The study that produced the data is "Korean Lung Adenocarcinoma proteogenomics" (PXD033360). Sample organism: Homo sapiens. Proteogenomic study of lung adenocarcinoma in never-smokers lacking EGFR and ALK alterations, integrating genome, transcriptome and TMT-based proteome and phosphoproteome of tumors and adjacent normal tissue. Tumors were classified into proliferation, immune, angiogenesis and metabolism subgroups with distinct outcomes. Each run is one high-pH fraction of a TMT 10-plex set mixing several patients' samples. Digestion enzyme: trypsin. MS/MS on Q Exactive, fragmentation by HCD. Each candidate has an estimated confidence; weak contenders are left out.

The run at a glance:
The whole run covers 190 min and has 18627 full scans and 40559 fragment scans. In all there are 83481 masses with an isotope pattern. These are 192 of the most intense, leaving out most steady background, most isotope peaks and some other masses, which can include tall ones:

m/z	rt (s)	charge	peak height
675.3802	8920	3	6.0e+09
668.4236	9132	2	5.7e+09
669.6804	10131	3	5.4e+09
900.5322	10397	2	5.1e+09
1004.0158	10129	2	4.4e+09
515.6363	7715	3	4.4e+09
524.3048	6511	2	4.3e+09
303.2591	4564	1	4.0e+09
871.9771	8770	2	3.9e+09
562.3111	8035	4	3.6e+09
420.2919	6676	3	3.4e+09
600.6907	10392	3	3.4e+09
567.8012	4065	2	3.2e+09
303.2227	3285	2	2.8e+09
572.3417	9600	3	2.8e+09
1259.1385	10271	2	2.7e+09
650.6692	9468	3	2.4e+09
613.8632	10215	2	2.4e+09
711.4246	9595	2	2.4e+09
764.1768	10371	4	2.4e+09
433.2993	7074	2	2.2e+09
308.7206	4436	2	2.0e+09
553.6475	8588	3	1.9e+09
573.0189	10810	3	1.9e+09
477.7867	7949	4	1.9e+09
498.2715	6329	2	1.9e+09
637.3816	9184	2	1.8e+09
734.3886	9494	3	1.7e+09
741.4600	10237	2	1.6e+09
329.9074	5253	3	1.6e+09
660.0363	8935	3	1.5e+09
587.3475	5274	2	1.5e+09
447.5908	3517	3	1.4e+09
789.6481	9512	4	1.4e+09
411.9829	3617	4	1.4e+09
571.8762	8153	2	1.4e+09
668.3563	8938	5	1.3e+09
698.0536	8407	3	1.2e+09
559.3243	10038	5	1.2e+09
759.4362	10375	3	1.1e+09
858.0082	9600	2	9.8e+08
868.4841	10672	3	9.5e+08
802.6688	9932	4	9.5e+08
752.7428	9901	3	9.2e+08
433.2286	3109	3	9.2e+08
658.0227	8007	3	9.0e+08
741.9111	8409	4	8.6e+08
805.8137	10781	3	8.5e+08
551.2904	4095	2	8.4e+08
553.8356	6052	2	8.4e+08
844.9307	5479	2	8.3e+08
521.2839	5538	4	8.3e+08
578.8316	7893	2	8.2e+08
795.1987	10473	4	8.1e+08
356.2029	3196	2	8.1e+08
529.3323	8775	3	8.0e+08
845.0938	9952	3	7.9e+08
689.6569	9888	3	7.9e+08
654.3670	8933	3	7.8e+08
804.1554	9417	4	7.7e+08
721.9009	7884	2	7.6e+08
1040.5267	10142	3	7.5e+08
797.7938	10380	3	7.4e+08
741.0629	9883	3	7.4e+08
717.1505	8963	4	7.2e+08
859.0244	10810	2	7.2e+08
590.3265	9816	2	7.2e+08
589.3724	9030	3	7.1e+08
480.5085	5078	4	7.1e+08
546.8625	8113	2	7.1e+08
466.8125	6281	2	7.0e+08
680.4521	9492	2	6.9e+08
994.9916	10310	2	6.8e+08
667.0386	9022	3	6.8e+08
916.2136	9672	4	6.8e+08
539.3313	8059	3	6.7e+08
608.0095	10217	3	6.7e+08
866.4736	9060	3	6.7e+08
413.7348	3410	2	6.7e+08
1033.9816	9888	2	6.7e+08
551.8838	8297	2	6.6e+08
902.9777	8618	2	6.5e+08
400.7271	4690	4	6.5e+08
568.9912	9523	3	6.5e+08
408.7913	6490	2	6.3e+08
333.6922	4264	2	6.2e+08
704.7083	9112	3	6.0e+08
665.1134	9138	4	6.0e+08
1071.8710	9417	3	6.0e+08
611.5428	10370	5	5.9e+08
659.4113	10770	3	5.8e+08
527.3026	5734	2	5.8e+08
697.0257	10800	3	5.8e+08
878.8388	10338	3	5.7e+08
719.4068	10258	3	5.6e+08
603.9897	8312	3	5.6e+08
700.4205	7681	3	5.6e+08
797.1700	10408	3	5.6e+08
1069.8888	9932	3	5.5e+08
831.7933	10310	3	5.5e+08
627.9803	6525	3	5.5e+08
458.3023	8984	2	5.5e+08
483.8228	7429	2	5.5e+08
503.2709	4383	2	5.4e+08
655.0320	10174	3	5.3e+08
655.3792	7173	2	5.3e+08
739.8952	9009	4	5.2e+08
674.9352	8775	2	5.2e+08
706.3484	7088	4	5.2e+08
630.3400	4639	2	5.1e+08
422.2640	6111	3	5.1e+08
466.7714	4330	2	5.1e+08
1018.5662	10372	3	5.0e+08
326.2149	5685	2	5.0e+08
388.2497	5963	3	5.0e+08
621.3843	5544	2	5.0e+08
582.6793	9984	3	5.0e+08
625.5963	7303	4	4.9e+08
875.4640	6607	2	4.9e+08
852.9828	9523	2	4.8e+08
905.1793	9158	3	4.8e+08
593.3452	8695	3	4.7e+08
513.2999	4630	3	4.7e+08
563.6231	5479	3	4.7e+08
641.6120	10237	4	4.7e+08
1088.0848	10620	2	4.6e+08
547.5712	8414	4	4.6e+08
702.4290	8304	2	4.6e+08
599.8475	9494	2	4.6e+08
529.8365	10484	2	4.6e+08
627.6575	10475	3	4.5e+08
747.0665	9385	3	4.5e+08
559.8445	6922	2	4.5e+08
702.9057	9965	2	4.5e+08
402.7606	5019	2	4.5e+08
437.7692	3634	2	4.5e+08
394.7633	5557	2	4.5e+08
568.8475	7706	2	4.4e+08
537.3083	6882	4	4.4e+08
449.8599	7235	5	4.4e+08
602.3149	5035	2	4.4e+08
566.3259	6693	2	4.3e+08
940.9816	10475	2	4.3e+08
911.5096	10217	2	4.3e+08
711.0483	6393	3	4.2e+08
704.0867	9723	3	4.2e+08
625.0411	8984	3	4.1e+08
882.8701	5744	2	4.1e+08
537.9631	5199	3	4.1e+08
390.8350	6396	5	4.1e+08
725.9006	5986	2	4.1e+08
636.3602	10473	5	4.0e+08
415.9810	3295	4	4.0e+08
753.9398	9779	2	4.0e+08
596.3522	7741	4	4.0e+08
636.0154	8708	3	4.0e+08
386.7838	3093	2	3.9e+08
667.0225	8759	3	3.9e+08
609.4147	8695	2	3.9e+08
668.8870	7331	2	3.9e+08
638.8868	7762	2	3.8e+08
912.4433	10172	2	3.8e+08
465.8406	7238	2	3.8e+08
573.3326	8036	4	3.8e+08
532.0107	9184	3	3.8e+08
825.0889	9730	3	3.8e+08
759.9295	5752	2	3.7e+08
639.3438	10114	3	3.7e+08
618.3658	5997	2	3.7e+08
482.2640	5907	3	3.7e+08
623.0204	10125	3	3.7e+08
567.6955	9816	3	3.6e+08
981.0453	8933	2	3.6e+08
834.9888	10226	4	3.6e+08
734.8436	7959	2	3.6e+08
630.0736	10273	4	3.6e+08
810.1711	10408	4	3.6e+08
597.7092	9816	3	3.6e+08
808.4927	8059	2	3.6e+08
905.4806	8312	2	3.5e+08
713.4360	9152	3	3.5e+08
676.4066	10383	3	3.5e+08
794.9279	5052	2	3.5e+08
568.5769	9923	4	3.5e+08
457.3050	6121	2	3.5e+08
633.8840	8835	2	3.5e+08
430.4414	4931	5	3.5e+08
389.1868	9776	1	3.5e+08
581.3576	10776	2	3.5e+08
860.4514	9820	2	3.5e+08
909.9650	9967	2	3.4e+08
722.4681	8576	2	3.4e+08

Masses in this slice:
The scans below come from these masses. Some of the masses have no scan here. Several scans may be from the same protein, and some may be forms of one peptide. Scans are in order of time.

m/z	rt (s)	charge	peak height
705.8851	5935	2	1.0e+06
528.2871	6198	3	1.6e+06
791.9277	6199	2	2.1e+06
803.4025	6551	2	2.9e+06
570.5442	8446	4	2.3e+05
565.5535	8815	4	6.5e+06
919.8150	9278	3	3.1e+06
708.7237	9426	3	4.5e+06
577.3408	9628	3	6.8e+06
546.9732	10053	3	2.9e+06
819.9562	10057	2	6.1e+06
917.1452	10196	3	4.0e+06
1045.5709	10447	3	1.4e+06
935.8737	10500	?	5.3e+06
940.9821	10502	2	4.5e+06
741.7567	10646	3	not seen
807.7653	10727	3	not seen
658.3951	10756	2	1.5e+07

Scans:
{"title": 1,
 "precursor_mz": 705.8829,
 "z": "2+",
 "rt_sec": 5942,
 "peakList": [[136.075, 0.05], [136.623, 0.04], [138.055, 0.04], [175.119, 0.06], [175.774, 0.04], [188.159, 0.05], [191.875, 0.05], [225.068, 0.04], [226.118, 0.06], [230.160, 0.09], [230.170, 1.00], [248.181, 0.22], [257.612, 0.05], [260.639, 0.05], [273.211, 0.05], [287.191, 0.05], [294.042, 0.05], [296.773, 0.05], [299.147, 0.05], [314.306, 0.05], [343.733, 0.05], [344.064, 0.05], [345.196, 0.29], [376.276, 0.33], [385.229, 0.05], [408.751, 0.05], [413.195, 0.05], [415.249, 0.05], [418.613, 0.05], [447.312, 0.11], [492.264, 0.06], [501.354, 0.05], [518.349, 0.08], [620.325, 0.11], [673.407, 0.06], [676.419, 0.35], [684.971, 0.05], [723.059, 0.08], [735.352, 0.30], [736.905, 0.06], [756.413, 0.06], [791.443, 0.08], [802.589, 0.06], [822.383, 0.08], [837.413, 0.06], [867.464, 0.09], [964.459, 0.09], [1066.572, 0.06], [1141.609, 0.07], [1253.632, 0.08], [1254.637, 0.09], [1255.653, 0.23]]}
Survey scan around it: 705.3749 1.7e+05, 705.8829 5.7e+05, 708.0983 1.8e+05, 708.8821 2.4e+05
Best candidate: [TMT6plex]-DFQDSAAAK[TMT6plex]
Conf.: high, 99%
From: Alpha-1-antichymotrypsin (SERPINA3, P01011)
Annotated peaks: 376.276 [y1], 447.312 [y2], 518.349 [y3], 676.419 [y5], 791.443 [y6], 1066.572 [y8], 345.196 [b1], 492.264 [b2], 620.325 [b3], 735.352 [b4], 822.383 [b5], 964.459 [b7], 230.170 [cleaved tag]

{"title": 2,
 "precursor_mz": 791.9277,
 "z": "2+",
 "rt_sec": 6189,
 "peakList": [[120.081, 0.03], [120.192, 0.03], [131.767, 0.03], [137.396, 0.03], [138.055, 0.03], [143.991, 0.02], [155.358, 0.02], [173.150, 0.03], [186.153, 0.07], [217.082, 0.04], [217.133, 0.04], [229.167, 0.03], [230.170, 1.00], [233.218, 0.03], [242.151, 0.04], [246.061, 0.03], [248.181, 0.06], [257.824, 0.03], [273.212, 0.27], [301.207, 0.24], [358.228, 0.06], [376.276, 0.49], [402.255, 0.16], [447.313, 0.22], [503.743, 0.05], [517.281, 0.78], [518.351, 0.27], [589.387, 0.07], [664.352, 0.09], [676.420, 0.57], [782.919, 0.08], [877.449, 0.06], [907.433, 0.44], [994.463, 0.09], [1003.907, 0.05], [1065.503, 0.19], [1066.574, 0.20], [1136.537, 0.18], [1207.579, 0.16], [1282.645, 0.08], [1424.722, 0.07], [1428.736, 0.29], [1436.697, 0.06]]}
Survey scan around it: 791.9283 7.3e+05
Compared with scan 1, the neutral mass is about 172.09 Da heavier. Shared peaks include scan 1's y1, y2, y3, y5 and y8. Shifted by that mass: that scan's b1 to 517.281 (b3 here), b2 to 664.352 (b4 here), b4 to 907.433 (b6 here), b5 to 994.463 (b7 here), b7 to 1136.537 (b9 here).
Best candidate: [TMT6plex]-ATDFQDSAAAK[TMT6plex]
Conf.: high, 99%
From: Alpha-1-antichymotrypsin (SERPINA3, P01011)
Annotated peaks: 376.276 [y1], 447.313 [y2], 518.351 [y3], 589.387 [y4], 676.420 [y5], 1066.574 [y8], 1282.645 [y10], 301.207 [b1], 402.255 [b2], 517.281 [b3], 664.352 [b4], 907.433 [b6], 994.463 [b7], 1065.503 [b8], 1136.537 [b9], 1207.579 [b10], 273.212 [a1], 782.919 [prec-18(2+)], 217.082 [int. TD], 120.081 [immonium F], 230.170 [cleaved tag]

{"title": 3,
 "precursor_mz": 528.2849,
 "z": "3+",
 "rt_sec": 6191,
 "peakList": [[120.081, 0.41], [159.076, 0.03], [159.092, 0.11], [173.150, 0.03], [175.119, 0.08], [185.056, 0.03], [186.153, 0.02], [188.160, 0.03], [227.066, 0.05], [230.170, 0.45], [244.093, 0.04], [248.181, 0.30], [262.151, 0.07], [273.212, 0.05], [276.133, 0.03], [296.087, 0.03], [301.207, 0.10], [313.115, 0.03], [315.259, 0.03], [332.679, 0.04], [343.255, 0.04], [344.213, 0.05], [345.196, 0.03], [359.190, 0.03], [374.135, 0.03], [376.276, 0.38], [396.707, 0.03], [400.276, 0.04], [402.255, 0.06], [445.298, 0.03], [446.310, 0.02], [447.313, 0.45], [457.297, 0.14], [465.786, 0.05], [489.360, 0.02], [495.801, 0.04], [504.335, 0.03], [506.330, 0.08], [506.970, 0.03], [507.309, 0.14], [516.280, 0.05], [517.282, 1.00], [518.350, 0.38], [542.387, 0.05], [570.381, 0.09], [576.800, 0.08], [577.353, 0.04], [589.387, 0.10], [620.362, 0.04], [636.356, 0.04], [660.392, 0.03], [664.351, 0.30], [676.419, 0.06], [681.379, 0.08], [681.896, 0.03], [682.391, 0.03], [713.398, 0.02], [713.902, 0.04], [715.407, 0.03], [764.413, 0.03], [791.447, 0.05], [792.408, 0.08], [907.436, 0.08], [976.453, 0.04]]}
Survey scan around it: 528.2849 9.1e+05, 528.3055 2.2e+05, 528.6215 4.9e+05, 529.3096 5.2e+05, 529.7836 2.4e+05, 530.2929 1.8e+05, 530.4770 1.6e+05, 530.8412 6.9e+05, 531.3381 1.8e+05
The same neutral mass as scan 2, in a different charge state and at about the same time. Shared peaks include that scan's b3, b4, b6, y1, y2, y3, y4 and y5.
Best candidate: [TMT6plex]-ATDFQDSAAAK[TMT6plex]
Conf.: high, 99%
From: Alpha-1-antichymotrypsin (SERPINA3, P01011)
Annotated peaks: 376.276 [y1], 447.313 [y2], 518.350 [y3], 589.387 [y4], 676.419 [y5], 791.447 [y6], 301.207 [b1], 402.255 [b2], 517.282 [b3], 664.351 [b4], 792.408 [b5], 907.436 [b6], 976.453 [b7-18], 273.212 [a1], 636.356 [a4], 764.413 [a5], 159.076 [int. SA], 244.093 [int. QD], 276.133 [int. FQ], 120.081 [immonium F], 230.170 [cleaved tag]

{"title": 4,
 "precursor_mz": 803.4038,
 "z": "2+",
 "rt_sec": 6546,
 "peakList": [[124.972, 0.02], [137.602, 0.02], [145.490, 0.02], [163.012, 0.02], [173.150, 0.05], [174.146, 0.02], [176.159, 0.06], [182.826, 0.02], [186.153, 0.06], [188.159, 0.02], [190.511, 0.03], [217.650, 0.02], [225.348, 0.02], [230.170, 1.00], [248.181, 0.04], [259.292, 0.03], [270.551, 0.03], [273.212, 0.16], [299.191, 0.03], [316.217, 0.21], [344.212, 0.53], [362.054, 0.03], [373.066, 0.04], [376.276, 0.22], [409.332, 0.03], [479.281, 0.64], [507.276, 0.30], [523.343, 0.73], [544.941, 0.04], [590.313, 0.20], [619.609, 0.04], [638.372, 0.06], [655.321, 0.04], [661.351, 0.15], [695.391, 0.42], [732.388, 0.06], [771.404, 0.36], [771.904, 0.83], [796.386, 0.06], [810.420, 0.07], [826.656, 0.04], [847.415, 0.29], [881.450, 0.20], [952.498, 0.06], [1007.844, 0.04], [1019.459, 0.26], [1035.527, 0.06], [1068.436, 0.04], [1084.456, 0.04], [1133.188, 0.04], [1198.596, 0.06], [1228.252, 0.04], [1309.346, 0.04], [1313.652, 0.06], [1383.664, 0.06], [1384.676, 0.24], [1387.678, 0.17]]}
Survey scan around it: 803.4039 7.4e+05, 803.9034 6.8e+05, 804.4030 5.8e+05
Best candidate: [TMT6plex]-NYM[Oxidation]AADGDFK[TMT6plex]
Conf.: high, 99%
From: Galectin-1 (LGALS1, P09382)
Annotated peaks: 376.276 [y1], 523.343 [y2], 638.372 [y3], 695.391 [y4], 810.420 [y5], 881.450 [y6], 952.498 [y7], 344.212 [b1], 507.276 [b2], 796.386 [b5], 1035.527 [y8-64], 1198.596 [y9-64], 590.313 [b3-64], 661.351 [b4-64], 732.388 [b5-64], 847.415 [b6-64], 1019.459 [b8-64], 316.217 [a1], 479.281 [a2], 771.404 [prec-64(2+)], 230.170 [cleaved tag]

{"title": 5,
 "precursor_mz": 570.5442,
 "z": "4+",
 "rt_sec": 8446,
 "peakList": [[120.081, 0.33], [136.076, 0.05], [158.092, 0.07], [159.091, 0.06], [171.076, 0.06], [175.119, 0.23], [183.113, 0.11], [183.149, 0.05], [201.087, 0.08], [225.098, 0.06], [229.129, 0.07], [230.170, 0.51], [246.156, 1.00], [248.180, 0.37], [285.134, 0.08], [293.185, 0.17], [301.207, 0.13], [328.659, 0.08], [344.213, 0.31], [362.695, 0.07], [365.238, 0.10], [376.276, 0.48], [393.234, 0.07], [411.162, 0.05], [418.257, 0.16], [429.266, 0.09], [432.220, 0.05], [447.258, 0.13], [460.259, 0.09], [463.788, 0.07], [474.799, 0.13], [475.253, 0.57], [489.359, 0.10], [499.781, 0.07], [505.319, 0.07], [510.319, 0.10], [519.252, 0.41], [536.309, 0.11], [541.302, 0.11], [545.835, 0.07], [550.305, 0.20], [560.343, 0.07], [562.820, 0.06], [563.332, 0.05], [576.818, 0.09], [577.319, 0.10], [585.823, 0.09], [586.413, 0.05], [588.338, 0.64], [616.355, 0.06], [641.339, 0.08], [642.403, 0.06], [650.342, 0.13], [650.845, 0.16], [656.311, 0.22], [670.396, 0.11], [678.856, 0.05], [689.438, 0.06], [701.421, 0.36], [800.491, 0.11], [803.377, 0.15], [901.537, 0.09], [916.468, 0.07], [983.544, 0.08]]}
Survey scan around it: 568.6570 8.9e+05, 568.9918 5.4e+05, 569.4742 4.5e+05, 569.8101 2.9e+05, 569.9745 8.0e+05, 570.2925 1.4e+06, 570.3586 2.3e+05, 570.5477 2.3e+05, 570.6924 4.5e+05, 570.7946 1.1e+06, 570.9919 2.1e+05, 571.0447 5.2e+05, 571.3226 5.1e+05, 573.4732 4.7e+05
Best candidate: [TMT6plex]-NMLLVM[Oxidation]DTAEIFHSADAR
Conf.: fairly high, 90%
From: Golgi-specific brefeldin A-resistance guanine nucleotide exchange factor 1 (GBF1, Q92538)
Annotated peaks: 175.119 [y1], 246.156 [y2], 432.220 [y4], 519.252 [y5], 656.311 [y6], 328.659 [y6(2+)], 803.377 [y7], 916.468 [y8], 344.213 [b1], 475.253 [b2], 588.338 [b3], 701.421 [b4], 800.491 [b5], 158.092 [y1-17], 229.129 [y2-17], 447.258 [a2], 560.343 [a3], 201.087 [int. AE], 225.098 [int. HS], 285.134 [int. FH], 411.162 [int. HSAD], 120.081 [immonium F], 230.170 [cleaved tag]

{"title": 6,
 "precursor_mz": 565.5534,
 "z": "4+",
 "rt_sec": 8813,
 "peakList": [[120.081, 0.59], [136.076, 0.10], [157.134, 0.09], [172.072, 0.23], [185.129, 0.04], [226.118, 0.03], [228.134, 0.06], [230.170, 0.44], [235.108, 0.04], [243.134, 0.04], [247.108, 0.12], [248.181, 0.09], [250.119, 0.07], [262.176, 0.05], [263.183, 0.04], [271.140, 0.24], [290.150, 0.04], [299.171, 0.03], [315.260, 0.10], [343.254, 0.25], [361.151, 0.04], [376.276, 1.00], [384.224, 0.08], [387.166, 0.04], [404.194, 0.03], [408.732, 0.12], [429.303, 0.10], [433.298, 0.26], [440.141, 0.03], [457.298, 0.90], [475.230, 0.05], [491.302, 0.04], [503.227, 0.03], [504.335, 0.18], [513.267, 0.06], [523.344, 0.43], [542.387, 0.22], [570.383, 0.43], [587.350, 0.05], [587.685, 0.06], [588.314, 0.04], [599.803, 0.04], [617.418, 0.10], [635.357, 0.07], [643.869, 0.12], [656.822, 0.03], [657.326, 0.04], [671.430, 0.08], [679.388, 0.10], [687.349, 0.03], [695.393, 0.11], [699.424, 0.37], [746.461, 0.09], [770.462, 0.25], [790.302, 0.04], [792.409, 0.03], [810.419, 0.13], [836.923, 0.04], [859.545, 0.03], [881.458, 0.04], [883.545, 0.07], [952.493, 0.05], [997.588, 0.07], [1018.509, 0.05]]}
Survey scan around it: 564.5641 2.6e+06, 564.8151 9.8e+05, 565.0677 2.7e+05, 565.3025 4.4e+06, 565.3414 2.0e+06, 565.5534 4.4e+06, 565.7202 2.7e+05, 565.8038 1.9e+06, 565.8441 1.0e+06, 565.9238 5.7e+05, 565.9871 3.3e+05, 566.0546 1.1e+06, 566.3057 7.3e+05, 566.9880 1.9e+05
Compared with scan 4, the neutral mass is about 653.39 Da heavier. The peaks in common include scan 4's y1, y2, y4, y5, y6 and y7. Shifted by that mass: scan 4's b1 to 997.588 (b7 here).
Best candidate: [TMT6plex]-LNLEAINYM[Oxidation]AADGDFK[TMT6plex]
Conf.: fairly high, 90%
From: Galectin-1 (LGALS1, P09382)
Annotated peaks: 376.276 [y1], 523.344 [y2], 262.176 [y2(2+)], 695.393 [y4], 810.419 [y5], 881.458 [y6], 952.493 [y7], 343.254 [b1], 457.298 [b2], 570.383 [b3], 699.424 [b4], 770.462 [b5], 883.545 [b6], 997.588 [b7], 792.409 [y5-18], 315.260 [a1], 429.303 [a2], 542.387 [a3], 671.430 [a4], 157.134 [int. AI-28], 185.129 [int. AI], 228.134 [int. NL], 243.134 [int. LE], 299.171 [int. AIN], 120.081 [immonium F], 136.076 [immonium Y], 230.170 [cleaved tag]

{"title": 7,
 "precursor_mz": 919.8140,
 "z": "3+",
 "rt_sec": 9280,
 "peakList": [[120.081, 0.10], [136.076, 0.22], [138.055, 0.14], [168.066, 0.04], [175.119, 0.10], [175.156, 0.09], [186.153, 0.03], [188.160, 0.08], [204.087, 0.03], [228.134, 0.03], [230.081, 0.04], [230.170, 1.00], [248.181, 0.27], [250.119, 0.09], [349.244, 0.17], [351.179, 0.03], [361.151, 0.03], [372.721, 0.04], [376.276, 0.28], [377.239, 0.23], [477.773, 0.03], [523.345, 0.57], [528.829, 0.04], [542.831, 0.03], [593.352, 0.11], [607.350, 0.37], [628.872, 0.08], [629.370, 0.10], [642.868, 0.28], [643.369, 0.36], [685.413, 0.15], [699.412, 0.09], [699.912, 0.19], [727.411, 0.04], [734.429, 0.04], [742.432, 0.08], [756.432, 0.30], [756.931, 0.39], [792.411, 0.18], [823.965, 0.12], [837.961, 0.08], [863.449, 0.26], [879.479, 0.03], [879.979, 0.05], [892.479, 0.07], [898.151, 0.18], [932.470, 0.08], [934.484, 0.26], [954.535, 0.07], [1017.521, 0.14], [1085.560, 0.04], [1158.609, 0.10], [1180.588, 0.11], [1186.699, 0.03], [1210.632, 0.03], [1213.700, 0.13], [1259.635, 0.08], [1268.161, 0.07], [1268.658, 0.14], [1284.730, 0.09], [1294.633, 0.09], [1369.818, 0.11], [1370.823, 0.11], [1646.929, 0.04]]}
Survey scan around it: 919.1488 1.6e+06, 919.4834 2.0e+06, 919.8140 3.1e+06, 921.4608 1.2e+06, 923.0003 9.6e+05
Best candidate: [TMT6plex]-FPNRLNLEAINYMAADGDFK[TMT6plex]
Conf.: fairly high, 90%
From: Galectin-1 (LGALS1, P09382)
Annotated peaks: 376.276 [y1], 523.345 [y2], 1085.560 [y17(2+)], 377.239 [b1], 372.721 [b4(2+)], 542.831 [b7(2+)], 1213.700 [b8], 607.350 [b8(2+)], 1284.730 [b9], 642.868 [b9(2+)], 699.412 [b10(2+)], 756.432 [b11(2+)], 837.961 [b12(2+)], 792.411 [y5-18], 863.449 [y6-18], 934.484 [y7-18], 727.411 [b4-17], 954.535 [b6-17], 477.773 [b6-17(2+)], 349.244 [a1], 228.134 [int. LN], 120.081 [immonium F], 136.076 [immonium Y], 230.170 [cleaved tag], 643.369 [b9(2+) 13C], 756.931 [b11(2+) 13C]

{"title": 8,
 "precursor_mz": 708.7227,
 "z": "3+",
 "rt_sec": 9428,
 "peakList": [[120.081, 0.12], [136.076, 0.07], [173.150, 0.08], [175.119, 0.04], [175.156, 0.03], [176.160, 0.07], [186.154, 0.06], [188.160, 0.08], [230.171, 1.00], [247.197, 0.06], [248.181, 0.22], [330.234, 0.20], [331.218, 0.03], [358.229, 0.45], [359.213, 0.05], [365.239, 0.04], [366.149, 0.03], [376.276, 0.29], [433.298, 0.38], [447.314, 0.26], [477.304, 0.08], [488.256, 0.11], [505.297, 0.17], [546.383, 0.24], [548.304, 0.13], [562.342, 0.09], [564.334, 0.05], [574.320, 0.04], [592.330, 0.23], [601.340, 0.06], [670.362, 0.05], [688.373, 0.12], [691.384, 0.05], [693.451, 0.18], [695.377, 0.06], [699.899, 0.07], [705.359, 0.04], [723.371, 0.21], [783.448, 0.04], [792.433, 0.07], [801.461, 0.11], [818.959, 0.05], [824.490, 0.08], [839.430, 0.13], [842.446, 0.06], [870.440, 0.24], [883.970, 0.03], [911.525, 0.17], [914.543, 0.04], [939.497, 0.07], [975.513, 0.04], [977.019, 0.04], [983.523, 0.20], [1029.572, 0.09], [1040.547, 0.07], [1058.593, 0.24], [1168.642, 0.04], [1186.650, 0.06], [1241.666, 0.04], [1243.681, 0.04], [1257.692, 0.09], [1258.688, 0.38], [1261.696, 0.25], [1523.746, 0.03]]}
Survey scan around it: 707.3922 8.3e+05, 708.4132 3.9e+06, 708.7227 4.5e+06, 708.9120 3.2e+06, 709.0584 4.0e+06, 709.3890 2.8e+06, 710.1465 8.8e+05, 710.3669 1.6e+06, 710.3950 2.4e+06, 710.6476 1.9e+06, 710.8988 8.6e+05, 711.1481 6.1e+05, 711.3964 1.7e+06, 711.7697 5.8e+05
Best candidate: [TMT6plex]-EQ[Deamidated]LSLLDRFTEDAK[TMT6plex]
Conf.: high, 99%
From: Alpha-1-antichymotrypsin (SERPINA3, P01011)
Annotated peaks: 376.276 [y1], 447.314 [y2], 562.342 [y3], 691.384 [y4], 792.433 [y5], 939.497 [y6], 548.304 [y7(2+)], 818.959 [y12(2+)], 359.213 [b1], 488.256 [b2], 601.340 [b3], 688.373 [b4], 801.461 [b5], 914.543 [b6], 1029.572 [b7], 839.430 [b12(2+)], 670.362 [b4-18], 783.448 [b5-18], 1168.642 [b8-17], 331.218 [a1], 120.081 [immonium F], 230.171 [cleaved tag]

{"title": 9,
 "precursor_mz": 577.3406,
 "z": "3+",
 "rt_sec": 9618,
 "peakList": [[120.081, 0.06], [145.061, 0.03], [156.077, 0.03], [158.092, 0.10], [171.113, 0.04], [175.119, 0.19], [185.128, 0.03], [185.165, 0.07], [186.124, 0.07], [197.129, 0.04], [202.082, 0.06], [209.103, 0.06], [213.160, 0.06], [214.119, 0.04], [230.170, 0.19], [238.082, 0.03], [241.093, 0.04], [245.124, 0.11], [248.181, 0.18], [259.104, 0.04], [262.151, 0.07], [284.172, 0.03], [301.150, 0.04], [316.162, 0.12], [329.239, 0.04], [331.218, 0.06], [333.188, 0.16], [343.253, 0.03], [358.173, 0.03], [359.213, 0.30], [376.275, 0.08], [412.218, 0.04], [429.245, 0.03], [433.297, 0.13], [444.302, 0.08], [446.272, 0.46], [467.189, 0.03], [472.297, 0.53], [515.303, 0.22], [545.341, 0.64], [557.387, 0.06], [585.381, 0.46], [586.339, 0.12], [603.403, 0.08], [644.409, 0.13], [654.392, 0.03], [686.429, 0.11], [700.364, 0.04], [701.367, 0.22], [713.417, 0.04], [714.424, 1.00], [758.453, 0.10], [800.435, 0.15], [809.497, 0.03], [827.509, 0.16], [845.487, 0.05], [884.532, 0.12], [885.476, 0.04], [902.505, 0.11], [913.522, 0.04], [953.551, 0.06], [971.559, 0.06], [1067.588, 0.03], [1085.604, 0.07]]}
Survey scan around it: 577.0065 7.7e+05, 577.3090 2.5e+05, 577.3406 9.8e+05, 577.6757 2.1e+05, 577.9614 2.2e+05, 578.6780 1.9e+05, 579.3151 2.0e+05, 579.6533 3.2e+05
Best candidate: [TMT6plex]-ELLELGSNVVIASR as its M+1 isotope
Conf.: high, 99%
From: Peroxisomal trans-2-enoyl-CoA reductase (PECR, Q9BY49)
Annotated peaks: 175.119 [y1], 262.151 [y2], 333.188 [y3], 446.272 [y4], 545.341 [y5], 644.409 [y6], 758.453 [y7], 845.487 [y8], 902.505 [y9], 359.213 [b1], 472.297 [b2], 585.381 [b3], 714.424 [b4], 827.509 [b5], 884.532 [b6], 971.559 [b7], 1085.604 [b8], 158.092 [y1-17], 245.124 [y2-17], 316.162 [y3-17], 429.245 [y4-17], 885.476 [y9-17], 809.497 [b5-18], 953.551 [b7-18], 1067.588 [b8-18], 331.218 [a1], 444.302 [a2], 557.387 [a3], 686.429 [a4], 145.061 [int. GS], 171.113 [int. LG], 185.128 [int. IA], 185.165 [int. VI-28], 186.124 [int. NV-28], 202.082 [int. SN], 213.160 [int. VI], 214.119 [int. NV], 241.093 [int. GSN-18], 259.104 [int. GSN], 301.150 [int. SNV], 358.173 [int. GSNV], 230.170 [cleaved tag]

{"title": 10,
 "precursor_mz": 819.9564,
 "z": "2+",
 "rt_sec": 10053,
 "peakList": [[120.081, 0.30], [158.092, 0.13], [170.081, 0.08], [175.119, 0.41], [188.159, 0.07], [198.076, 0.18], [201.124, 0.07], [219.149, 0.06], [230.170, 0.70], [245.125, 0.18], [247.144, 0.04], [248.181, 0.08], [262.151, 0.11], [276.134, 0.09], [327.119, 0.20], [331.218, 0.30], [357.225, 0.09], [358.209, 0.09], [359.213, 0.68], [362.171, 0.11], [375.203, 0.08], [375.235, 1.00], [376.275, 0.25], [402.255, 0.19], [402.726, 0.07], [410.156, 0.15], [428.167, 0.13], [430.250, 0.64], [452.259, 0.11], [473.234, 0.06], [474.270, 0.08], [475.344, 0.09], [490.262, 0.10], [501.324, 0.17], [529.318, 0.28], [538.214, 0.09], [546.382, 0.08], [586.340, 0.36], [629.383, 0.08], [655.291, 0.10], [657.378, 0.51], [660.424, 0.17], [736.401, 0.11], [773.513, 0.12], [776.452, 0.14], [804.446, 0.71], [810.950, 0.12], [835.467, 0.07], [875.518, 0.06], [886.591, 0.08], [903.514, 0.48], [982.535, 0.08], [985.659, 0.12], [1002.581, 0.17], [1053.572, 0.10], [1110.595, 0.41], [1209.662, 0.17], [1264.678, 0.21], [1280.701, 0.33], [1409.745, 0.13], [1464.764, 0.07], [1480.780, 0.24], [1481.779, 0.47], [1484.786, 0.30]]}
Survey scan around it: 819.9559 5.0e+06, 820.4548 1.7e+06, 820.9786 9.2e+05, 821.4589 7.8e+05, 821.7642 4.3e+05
Best candidate: [TMT6plex]-EAVGAFVVFDISR
Conf.: high, 99%
From: Ras-related protein Rab-32 (RAB32, Q13637)
Annotated peaks: 175.119 [y1], 262.151 [y2], 375.235 [y3], 490.262 [y4], 736.401 [y6], 835.467 [y7], 982.535 [y8], 1053.572 [y9], 1110.595 [y10], 1209.662 [y11], 1280.701 [y12], 359.213 [b1], 430.250 [b2], 529.318 [b3], 586.340 [b4], 657.378 [b5], 804.446 [b6], 903.514 [b7], 1002.581 [b8], 1264.678 [b10], 158.092 [y1-17], 245.125 [y2-17], 357.225 [y3-18], 358.209 [y3-17], 473.234 [y4-17], 331.218 [a1], 402.255 [a2], 501.324 [a3], 629.383 [a5], 776.452 [a6], 875.518 [a7], 810.950 [prec-18(2+)], 201.124 [int. IS], 219.149 [int. FV-28], 247.144 [int. FV], 276.134 [int. GAF], 362.171 [int. VFD], 375.203 [int. VGAF], 120.081 [immonium F], 230.170 [cleaved tag]

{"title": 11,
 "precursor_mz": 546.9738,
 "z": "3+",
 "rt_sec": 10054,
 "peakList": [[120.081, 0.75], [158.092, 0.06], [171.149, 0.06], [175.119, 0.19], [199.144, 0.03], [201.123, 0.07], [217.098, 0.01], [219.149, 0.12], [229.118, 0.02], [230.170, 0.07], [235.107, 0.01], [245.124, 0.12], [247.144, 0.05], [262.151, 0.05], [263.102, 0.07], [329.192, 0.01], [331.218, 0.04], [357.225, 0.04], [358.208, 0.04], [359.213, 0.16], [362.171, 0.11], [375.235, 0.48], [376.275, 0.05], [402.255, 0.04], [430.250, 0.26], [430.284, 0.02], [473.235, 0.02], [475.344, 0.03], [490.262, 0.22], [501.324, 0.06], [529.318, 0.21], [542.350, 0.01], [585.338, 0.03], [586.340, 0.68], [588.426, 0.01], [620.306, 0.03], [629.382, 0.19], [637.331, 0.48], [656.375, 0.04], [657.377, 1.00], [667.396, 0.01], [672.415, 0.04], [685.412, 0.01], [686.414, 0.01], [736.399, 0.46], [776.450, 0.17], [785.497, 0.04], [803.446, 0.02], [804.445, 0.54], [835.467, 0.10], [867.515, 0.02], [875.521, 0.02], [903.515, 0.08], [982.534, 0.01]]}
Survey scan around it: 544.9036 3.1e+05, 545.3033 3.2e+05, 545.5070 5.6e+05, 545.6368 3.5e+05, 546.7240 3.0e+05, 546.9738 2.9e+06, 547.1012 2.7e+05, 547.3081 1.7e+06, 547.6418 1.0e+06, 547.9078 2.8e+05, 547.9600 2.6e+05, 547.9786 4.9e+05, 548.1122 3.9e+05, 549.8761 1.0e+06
The same neutral mass as scan 10, at another charge and at about the same time. Shared peaks include that scan's b7, y1, y2, y3, y4, y6, y7 and y8.
Best candidate: [TMT6plex]-EAVGAFVVFDISR
Conf.: high, 99%
From: Ras-related protein Rab-32 (RAB32, Q13637)
Annotated peaks: 175.119 [y1], 262.151 [y2], 375.235 [y3], 490.262 [y4], 637.331 [y5], 736.399 [y6], 835.467 [y7], 982.534 [y8], 359.213 [b1], 430.250 [b2], 529.318 [b3], 586.340 [b4], 657.377 [b5], 804.445 [b6], 903.515 [b7], 158.092 [y1-17], 245.124 [y2-17], 357.225 [y3-18], 358.208 [y3-17], 473.235 [y4-17], 620.306 [y5-17], 331.218 [a1], 402.255 [a2], 501.324 [a3], 629.382 [a5], 776.450 [a6], 875.521 [a7], 171.149 [int. VV-28], 199.144 [int. VV], 201.123 [int. IS], 219.149 [int. FV-28], 229.118 [int. DI], 235.107 [int. FD-28], 247.144 [int. FV], 263.102 [int. FD], 362.171 [int. VFD], 120.081 [immonium F], 230.170 [cleaved tag]

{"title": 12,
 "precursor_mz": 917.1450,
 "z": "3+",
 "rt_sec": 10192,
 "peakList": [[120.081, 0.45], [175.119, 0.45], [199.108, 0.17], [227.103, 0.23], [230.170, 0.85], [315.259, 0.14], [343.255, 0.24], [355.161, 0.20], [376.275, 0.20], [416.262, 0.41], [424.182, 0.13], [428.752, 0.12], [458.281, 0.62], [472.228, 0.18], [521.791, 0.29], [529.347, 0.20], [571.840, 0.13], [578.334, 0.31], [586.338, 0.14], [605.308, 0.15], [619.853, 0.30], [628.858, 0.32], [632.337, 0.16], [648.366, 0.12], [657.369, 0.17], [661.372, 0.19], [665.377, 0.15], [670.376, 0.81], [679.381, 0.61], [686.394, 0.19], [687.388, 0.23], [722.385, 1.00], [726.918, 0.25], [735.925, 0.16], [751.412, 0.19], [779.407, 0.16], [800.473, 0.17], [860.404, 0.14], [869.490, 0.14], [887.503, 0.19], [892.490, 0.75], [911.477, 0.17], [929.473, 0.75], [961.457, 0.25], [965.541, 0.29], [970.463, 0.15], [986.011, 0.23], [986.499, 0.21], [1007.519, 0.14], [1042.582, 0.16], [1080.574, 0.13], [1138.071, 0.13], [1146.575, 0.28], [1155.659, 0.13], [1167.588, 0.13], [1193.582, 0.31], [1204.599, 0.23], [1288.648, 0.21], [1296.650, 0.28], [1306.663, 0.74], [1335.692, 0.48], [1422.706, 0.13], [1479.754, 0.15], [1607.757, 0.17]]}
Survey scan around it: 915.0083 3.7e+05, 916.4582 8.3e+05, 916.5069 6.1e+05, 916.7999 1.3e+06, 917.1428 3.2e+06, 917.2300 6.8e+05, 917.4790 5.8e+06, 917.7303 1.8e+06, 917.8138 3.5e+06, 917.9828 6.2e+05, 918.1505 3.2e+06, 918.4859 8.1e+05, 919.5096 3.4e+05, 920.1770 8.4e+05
Best candidate: [TMT6plex]-LDQTLSVRGEDIGEDLFSEALGR
Conf.: high, 99%
From: GH3 domain-containing protein (GHDC, Q8N2G8)
Annotated peaks: 175.119 [y1], 416.262 [y4], 632.337 [y6], 779.407 [y7], 892.490 [y8], 1007.519 [y9], 1193.582 [y11], 1306.663 [y12], 1607.757 [y15], 1146.575 [y21(2+)], 343.255 [b1], 458.281 [b2], 586.338 [b3], 687.388 [b4], 800.473 [b5], 887.503 [b6], 571.840 [b8(2+)], 722.385 [b11(2+)], 929.473 [b15(2+)], 986.011 [b16(2+)], 1167.588 [b19(2+)], 1288.648 [y12-18], 1138.071 [y21-17(2+)], 869.490 [b6-18], 315.259 [a1], 911.477 [prec-17(3+)], 120.081 [immonium F], 230.170 [cleaved tag]

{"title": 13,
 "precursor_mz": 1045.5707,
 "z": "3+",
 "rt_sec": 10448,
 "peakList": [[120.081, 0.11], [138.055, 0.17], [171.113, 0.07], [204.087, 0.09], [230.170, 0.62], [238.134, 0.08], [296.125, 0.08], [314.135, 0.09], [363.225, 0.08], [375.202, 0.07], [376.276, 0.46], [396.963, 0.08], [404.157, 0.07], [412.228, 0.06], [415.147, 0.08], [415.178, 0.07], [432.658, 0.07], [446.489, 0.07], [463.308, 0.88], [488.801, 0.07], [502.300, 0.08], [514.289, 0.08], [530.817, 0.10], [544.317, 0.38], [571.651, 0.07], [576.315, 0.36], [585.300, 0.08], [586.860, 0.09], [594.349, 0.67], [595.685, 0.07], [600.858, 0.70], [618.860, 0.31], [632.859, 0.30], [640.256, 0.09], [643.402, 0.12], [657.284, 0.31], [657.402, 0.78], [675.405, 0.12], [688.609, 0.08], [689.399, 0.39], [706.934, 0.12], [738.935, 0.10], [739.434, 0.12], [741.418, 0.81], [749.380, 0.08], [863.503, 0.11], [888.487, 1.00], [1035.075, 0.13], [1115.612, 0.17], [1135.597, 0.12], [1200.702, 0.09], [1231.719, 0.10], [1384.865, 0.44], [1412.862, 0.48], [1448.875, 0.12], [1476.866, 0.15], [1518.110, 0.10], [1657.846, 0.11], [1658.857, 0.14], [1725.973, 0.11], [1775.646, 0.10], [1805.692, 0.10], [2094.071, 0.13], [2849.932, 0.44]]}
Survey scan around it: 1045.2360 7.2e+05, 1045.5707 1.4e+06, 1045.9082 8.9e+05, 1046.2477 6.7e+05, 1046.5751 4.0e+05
Best candidate: [TMT6plex]-FNRPFLM[Oxidation]IIVPTDTQNIFFMSK[TMT6plex] as its M+1 isotope
Conf.: fairly high, 85%
From: Alpha-1-antichymotrypsin (SERPINA3, P01011)
Annotated peaks: 376.276 [y1], 463.308 [y2], 594.349 [y3], 741.418 [y4], 888.487 [y5], 1115.612 [y7], 1657.846 [y12], 576.315 [b7(2+)], 632.859 [b8(2+)], 689.399 [b9(2+)], 1476.866 [b10], 738.935 [b10(2+)], 1412.862 [b10-64], 1448.875 [a10], 296.125 [int. PTD-18], 314.135 [int. PTD], 375.202 [int. NIF], 657.284 [int. PTDTQN], 120.081 [immonium F], 230.170 [cleaved tag], 739.434 [b10(2+) 13C], 1658.857 [y12 13C]

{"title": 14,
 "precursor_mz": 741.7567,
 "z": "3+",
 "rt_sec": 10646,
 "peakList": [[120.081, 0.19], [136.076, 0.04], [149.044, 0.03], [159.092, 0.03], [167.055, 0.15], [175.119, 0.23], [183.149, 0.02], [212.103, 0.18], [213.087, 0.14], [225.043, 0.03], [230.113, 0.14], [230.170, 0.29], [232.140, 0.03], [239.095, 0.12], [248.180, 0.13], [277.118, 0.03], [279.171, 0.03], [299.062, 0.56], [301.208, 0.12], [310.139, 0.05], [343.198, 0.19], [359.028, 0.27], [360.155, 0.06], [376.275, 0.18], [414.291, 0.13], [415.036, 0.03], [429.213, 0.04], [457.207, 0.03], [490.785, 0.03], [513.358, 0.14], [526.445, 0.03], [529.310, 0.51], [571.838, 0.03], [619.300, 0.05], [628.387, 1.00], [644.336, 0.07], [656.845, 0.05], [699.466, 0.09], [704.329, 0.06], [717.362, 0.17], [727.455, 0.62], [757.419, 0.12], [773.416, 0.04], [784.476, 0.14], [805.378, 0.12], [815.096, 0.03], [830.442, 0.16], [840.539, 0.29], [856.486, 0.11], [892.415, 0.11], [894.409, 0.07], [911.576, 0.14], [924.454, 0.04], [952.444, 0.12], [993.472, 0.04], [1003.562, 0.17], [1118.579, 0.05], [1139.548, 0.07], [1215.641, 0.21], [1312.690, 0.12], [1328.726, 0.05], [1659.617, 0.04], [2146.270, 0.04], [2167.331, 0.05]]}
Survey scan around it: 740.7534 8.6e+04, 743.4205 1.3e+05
Best candidate: [TMT6plex]-ALVDVIAPPDFVLDSPIGR
Conf.: high, 99%
From: Peroxisomal acyl-coenzyme A oxidase 3 (ACOX3, O15254)
Annotated peaks: 175.119 [y1], 232.140 [y2], 529.310 [y5], 644.336 [y6], 757.419 [y7], 856.486 [y8], 1003.562 [y9], 1118.579 [y10], 1215.641 [y11], 1312.690 [y12], 656.845 [y12(2+)], 301.208 [b1], 414.291 [b2], 513.358 [b3], 628.387 [b4], 727.455 [b5], 840.539 [b6], 911.576 [b7], 213.087 [int. PD], 310.139 [int. PPD], 360.155 [int. PDF], 457.207 [int. PPDF], 120.081 [immonium F], 230.170 [cleaved tag]

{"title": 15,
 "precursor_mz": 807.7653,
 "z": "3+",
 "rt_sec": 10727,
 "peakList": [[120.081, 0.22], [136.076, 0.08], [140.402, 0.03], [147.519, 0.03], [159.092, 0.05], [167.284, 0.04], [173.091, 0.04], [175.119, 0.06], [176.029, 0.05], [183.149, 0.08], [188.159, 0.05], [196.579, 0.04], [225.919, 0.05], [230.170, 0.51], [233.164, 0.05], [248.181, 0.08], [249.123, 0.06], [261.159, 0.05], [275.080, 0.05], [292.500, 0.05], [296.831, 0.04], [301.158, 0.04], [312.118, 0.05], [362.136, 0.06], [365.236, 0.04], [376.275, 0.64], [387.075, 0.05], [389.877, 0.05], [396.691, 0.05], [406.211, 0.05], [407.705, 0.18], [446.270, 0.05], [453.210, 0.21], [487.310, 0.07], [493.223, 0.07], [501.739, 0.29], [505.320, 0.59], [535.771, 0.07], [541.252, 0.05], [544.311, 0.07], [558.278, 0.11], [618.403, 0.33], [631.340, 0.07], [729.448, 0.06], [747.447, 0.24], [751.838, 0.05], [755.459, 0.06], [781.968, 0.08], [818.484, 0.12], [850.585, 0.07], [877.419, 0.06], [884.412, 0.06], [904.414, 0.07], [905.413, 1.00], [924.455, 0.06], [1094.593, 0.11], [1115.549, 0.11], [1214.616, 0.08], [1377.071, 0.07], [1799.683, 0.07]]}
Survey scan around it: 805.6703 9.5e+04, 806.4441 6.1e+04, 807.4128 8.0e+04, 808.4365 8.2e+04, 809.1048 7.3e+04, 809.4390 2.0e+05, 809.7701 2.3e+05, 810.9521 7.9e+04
Best candidate: [TMT6plex]-WQSC[Carbamidomethyl]NPLVLFEAEIEK[TMT6plex]
Conf.: high, 99%
From: DNA topoisomerase 3-alpha (TOP3A, Q13472)
Annotated peaks: 376.275 [y1], 505.320 [y2], 618.403 [y3], 747.447 [y4], 818.484 [y5], 1094.593 [y7], 544.311 [b2], 631.340 [b3], 905.413 [b5], 1115.549 [b7], 1214.616 [b8], 487.310 [y2-18], 877.419 [a5], 233.164 [int. LF-28], 261.159 [int. LF], 275.080 [int. C[Carbamidomethyl]N], 120.081 [immonium F], 159.092 [immonium W], 230.170 [cleaved tag]

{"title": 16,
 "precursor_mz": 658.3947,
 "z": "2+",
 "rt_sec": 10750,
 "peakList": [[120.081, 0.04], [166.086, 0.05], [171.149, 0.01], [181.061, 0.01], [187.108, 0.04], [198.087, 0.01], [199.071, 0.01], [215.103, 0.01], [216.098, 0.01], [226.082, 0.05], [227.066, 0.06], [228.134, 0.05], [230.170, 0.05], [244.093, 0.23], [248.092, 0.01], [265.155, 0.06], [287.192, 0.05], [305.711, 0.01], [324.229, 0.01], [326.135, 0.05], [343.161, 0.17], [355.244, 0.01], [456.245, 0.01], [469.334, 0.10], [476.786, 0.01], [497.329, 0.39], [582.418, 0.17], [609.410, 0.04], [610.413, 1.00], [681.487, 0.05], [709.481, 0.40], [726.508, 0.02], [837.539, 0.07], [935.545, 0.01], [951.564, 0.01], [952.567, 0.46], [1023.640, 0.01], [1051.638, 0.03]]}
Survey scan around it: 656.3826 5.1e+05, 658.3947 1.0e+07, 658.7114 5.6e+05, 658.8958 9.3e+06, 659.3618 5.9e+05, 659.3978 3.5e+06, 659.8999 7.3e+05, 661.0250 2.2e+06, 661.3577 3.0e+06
Best candidate: [TMT6plex]-GPLLVQDVVF
Conf.: high, 99%
From: Catalase (CAT, P04040)
Annotated peaks: 166.086 [y1], 265.155 [y2], 287.192 [b1], 497.329 [b3], 610.413 [b4], 709.481 [b5], 837.539 [b6], 952.567 [b7], 1051.638 [b8], 935.545 [b7-17], 469.334 [a3], 582.418 [a4], 681.487 [a5], 1023.640 [a8], 187.108 [int. DV-28], 215.103 [int. DV], 216.098 [int. QD-28], 228.134 [int. VQ], 244.093 [int. QD], 324.229 [int. PLL], 343.161 [int. VQD], 456.245 [int. LVQD], 120.081 [immonium F], 230.170 [cleaved tag]

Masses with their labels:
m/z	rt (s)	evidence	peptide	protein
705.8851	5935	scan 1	[TMT6plex]-DFQDSAAAK[TMT6plex]	SERPINA3
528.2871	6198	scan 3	[TMT6plex]-ATDFQDSAAAK[TMT6plex]	SERPINA3
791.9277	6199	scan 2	[TMT6plex]-ATDFQDSAAAK[TMT6plex]	SERPINA3
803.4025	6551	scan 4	[TMT6plex]-NYM[Oxidation]AADGDFK[TMT6plex]	LGALS1
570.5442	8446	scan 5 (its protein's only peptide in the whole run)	[TMT6plex]-NMLLVM[Oxidation]DTAEIFHSADAR	GBF1 (rests on one peptide)
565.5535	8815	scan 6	[TMT6plex]-LNLEAINYM[Oxidation]AADGDFK[TMT6plex]	LGALS1
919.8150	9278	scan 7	[TMT6plex]-FPNRLNLEAINYMAADGDFK[TMT6plex]	LGALS1
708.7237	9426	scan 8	[TMT6plex]-EQ[Deamidated]LSLLDRFTEDAK[TMT6plex]	SERPINA3
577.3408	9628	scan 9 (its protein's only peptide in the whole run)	[TMT6plex]-ELLELGSNVVIASR as its M+1 isotope	PECR (rests on one peptide)
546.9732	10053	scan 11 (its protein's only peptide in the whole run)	[TMT6plex]-EAVGAFVVFDISR	RAB32 (rests on one peptide)
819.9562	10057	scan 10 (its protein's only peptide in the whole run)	[TMT6plex]-EAVGAFVVFDISR	RAB32 (rests on one peptide)
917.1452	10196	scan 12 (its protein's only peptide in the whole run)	[TMT6plex]-LDQTLSVRGEDIGEDLFSEALGR	GHDC (rests on one peptide)
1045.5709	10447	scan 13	[TMT6plex]-FNRPFLM[Oxidation]IIVPTDTQNIFFMSK[TMT6plex] as its M+1 isotope	SERPINA3
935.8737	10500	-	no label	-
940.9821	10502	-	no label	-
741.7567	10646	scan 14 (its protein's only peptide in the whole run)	[TMT6plex]-ALVDVIAPPDFVLDSPIGR	ACOX3 (rests on one peptide)
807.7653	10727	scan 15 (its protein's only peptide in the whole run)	[TMT6plex]-WQSC[Carbamidomethyl]NPLVLFEAEIEK[TMT6plex]	TOP3A (rests on one peptide)
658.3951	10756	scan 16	[TMT6plex]-GPLLVQDVVF	CAT

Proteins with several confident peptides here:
- Scans 1, 2, 3, 8 and 13: 4 peptides of Alpha-1-antichymotrypsin (SERPINA3, P01011). These scans cover residues 145-158, 167-177 and 395-416 of its 423 residues.
- Scans 4, 6 and 7: 3 peptides of Galectin-1 (LGALS1, P09382). These scans cover residues 109-128 of its 135 residues.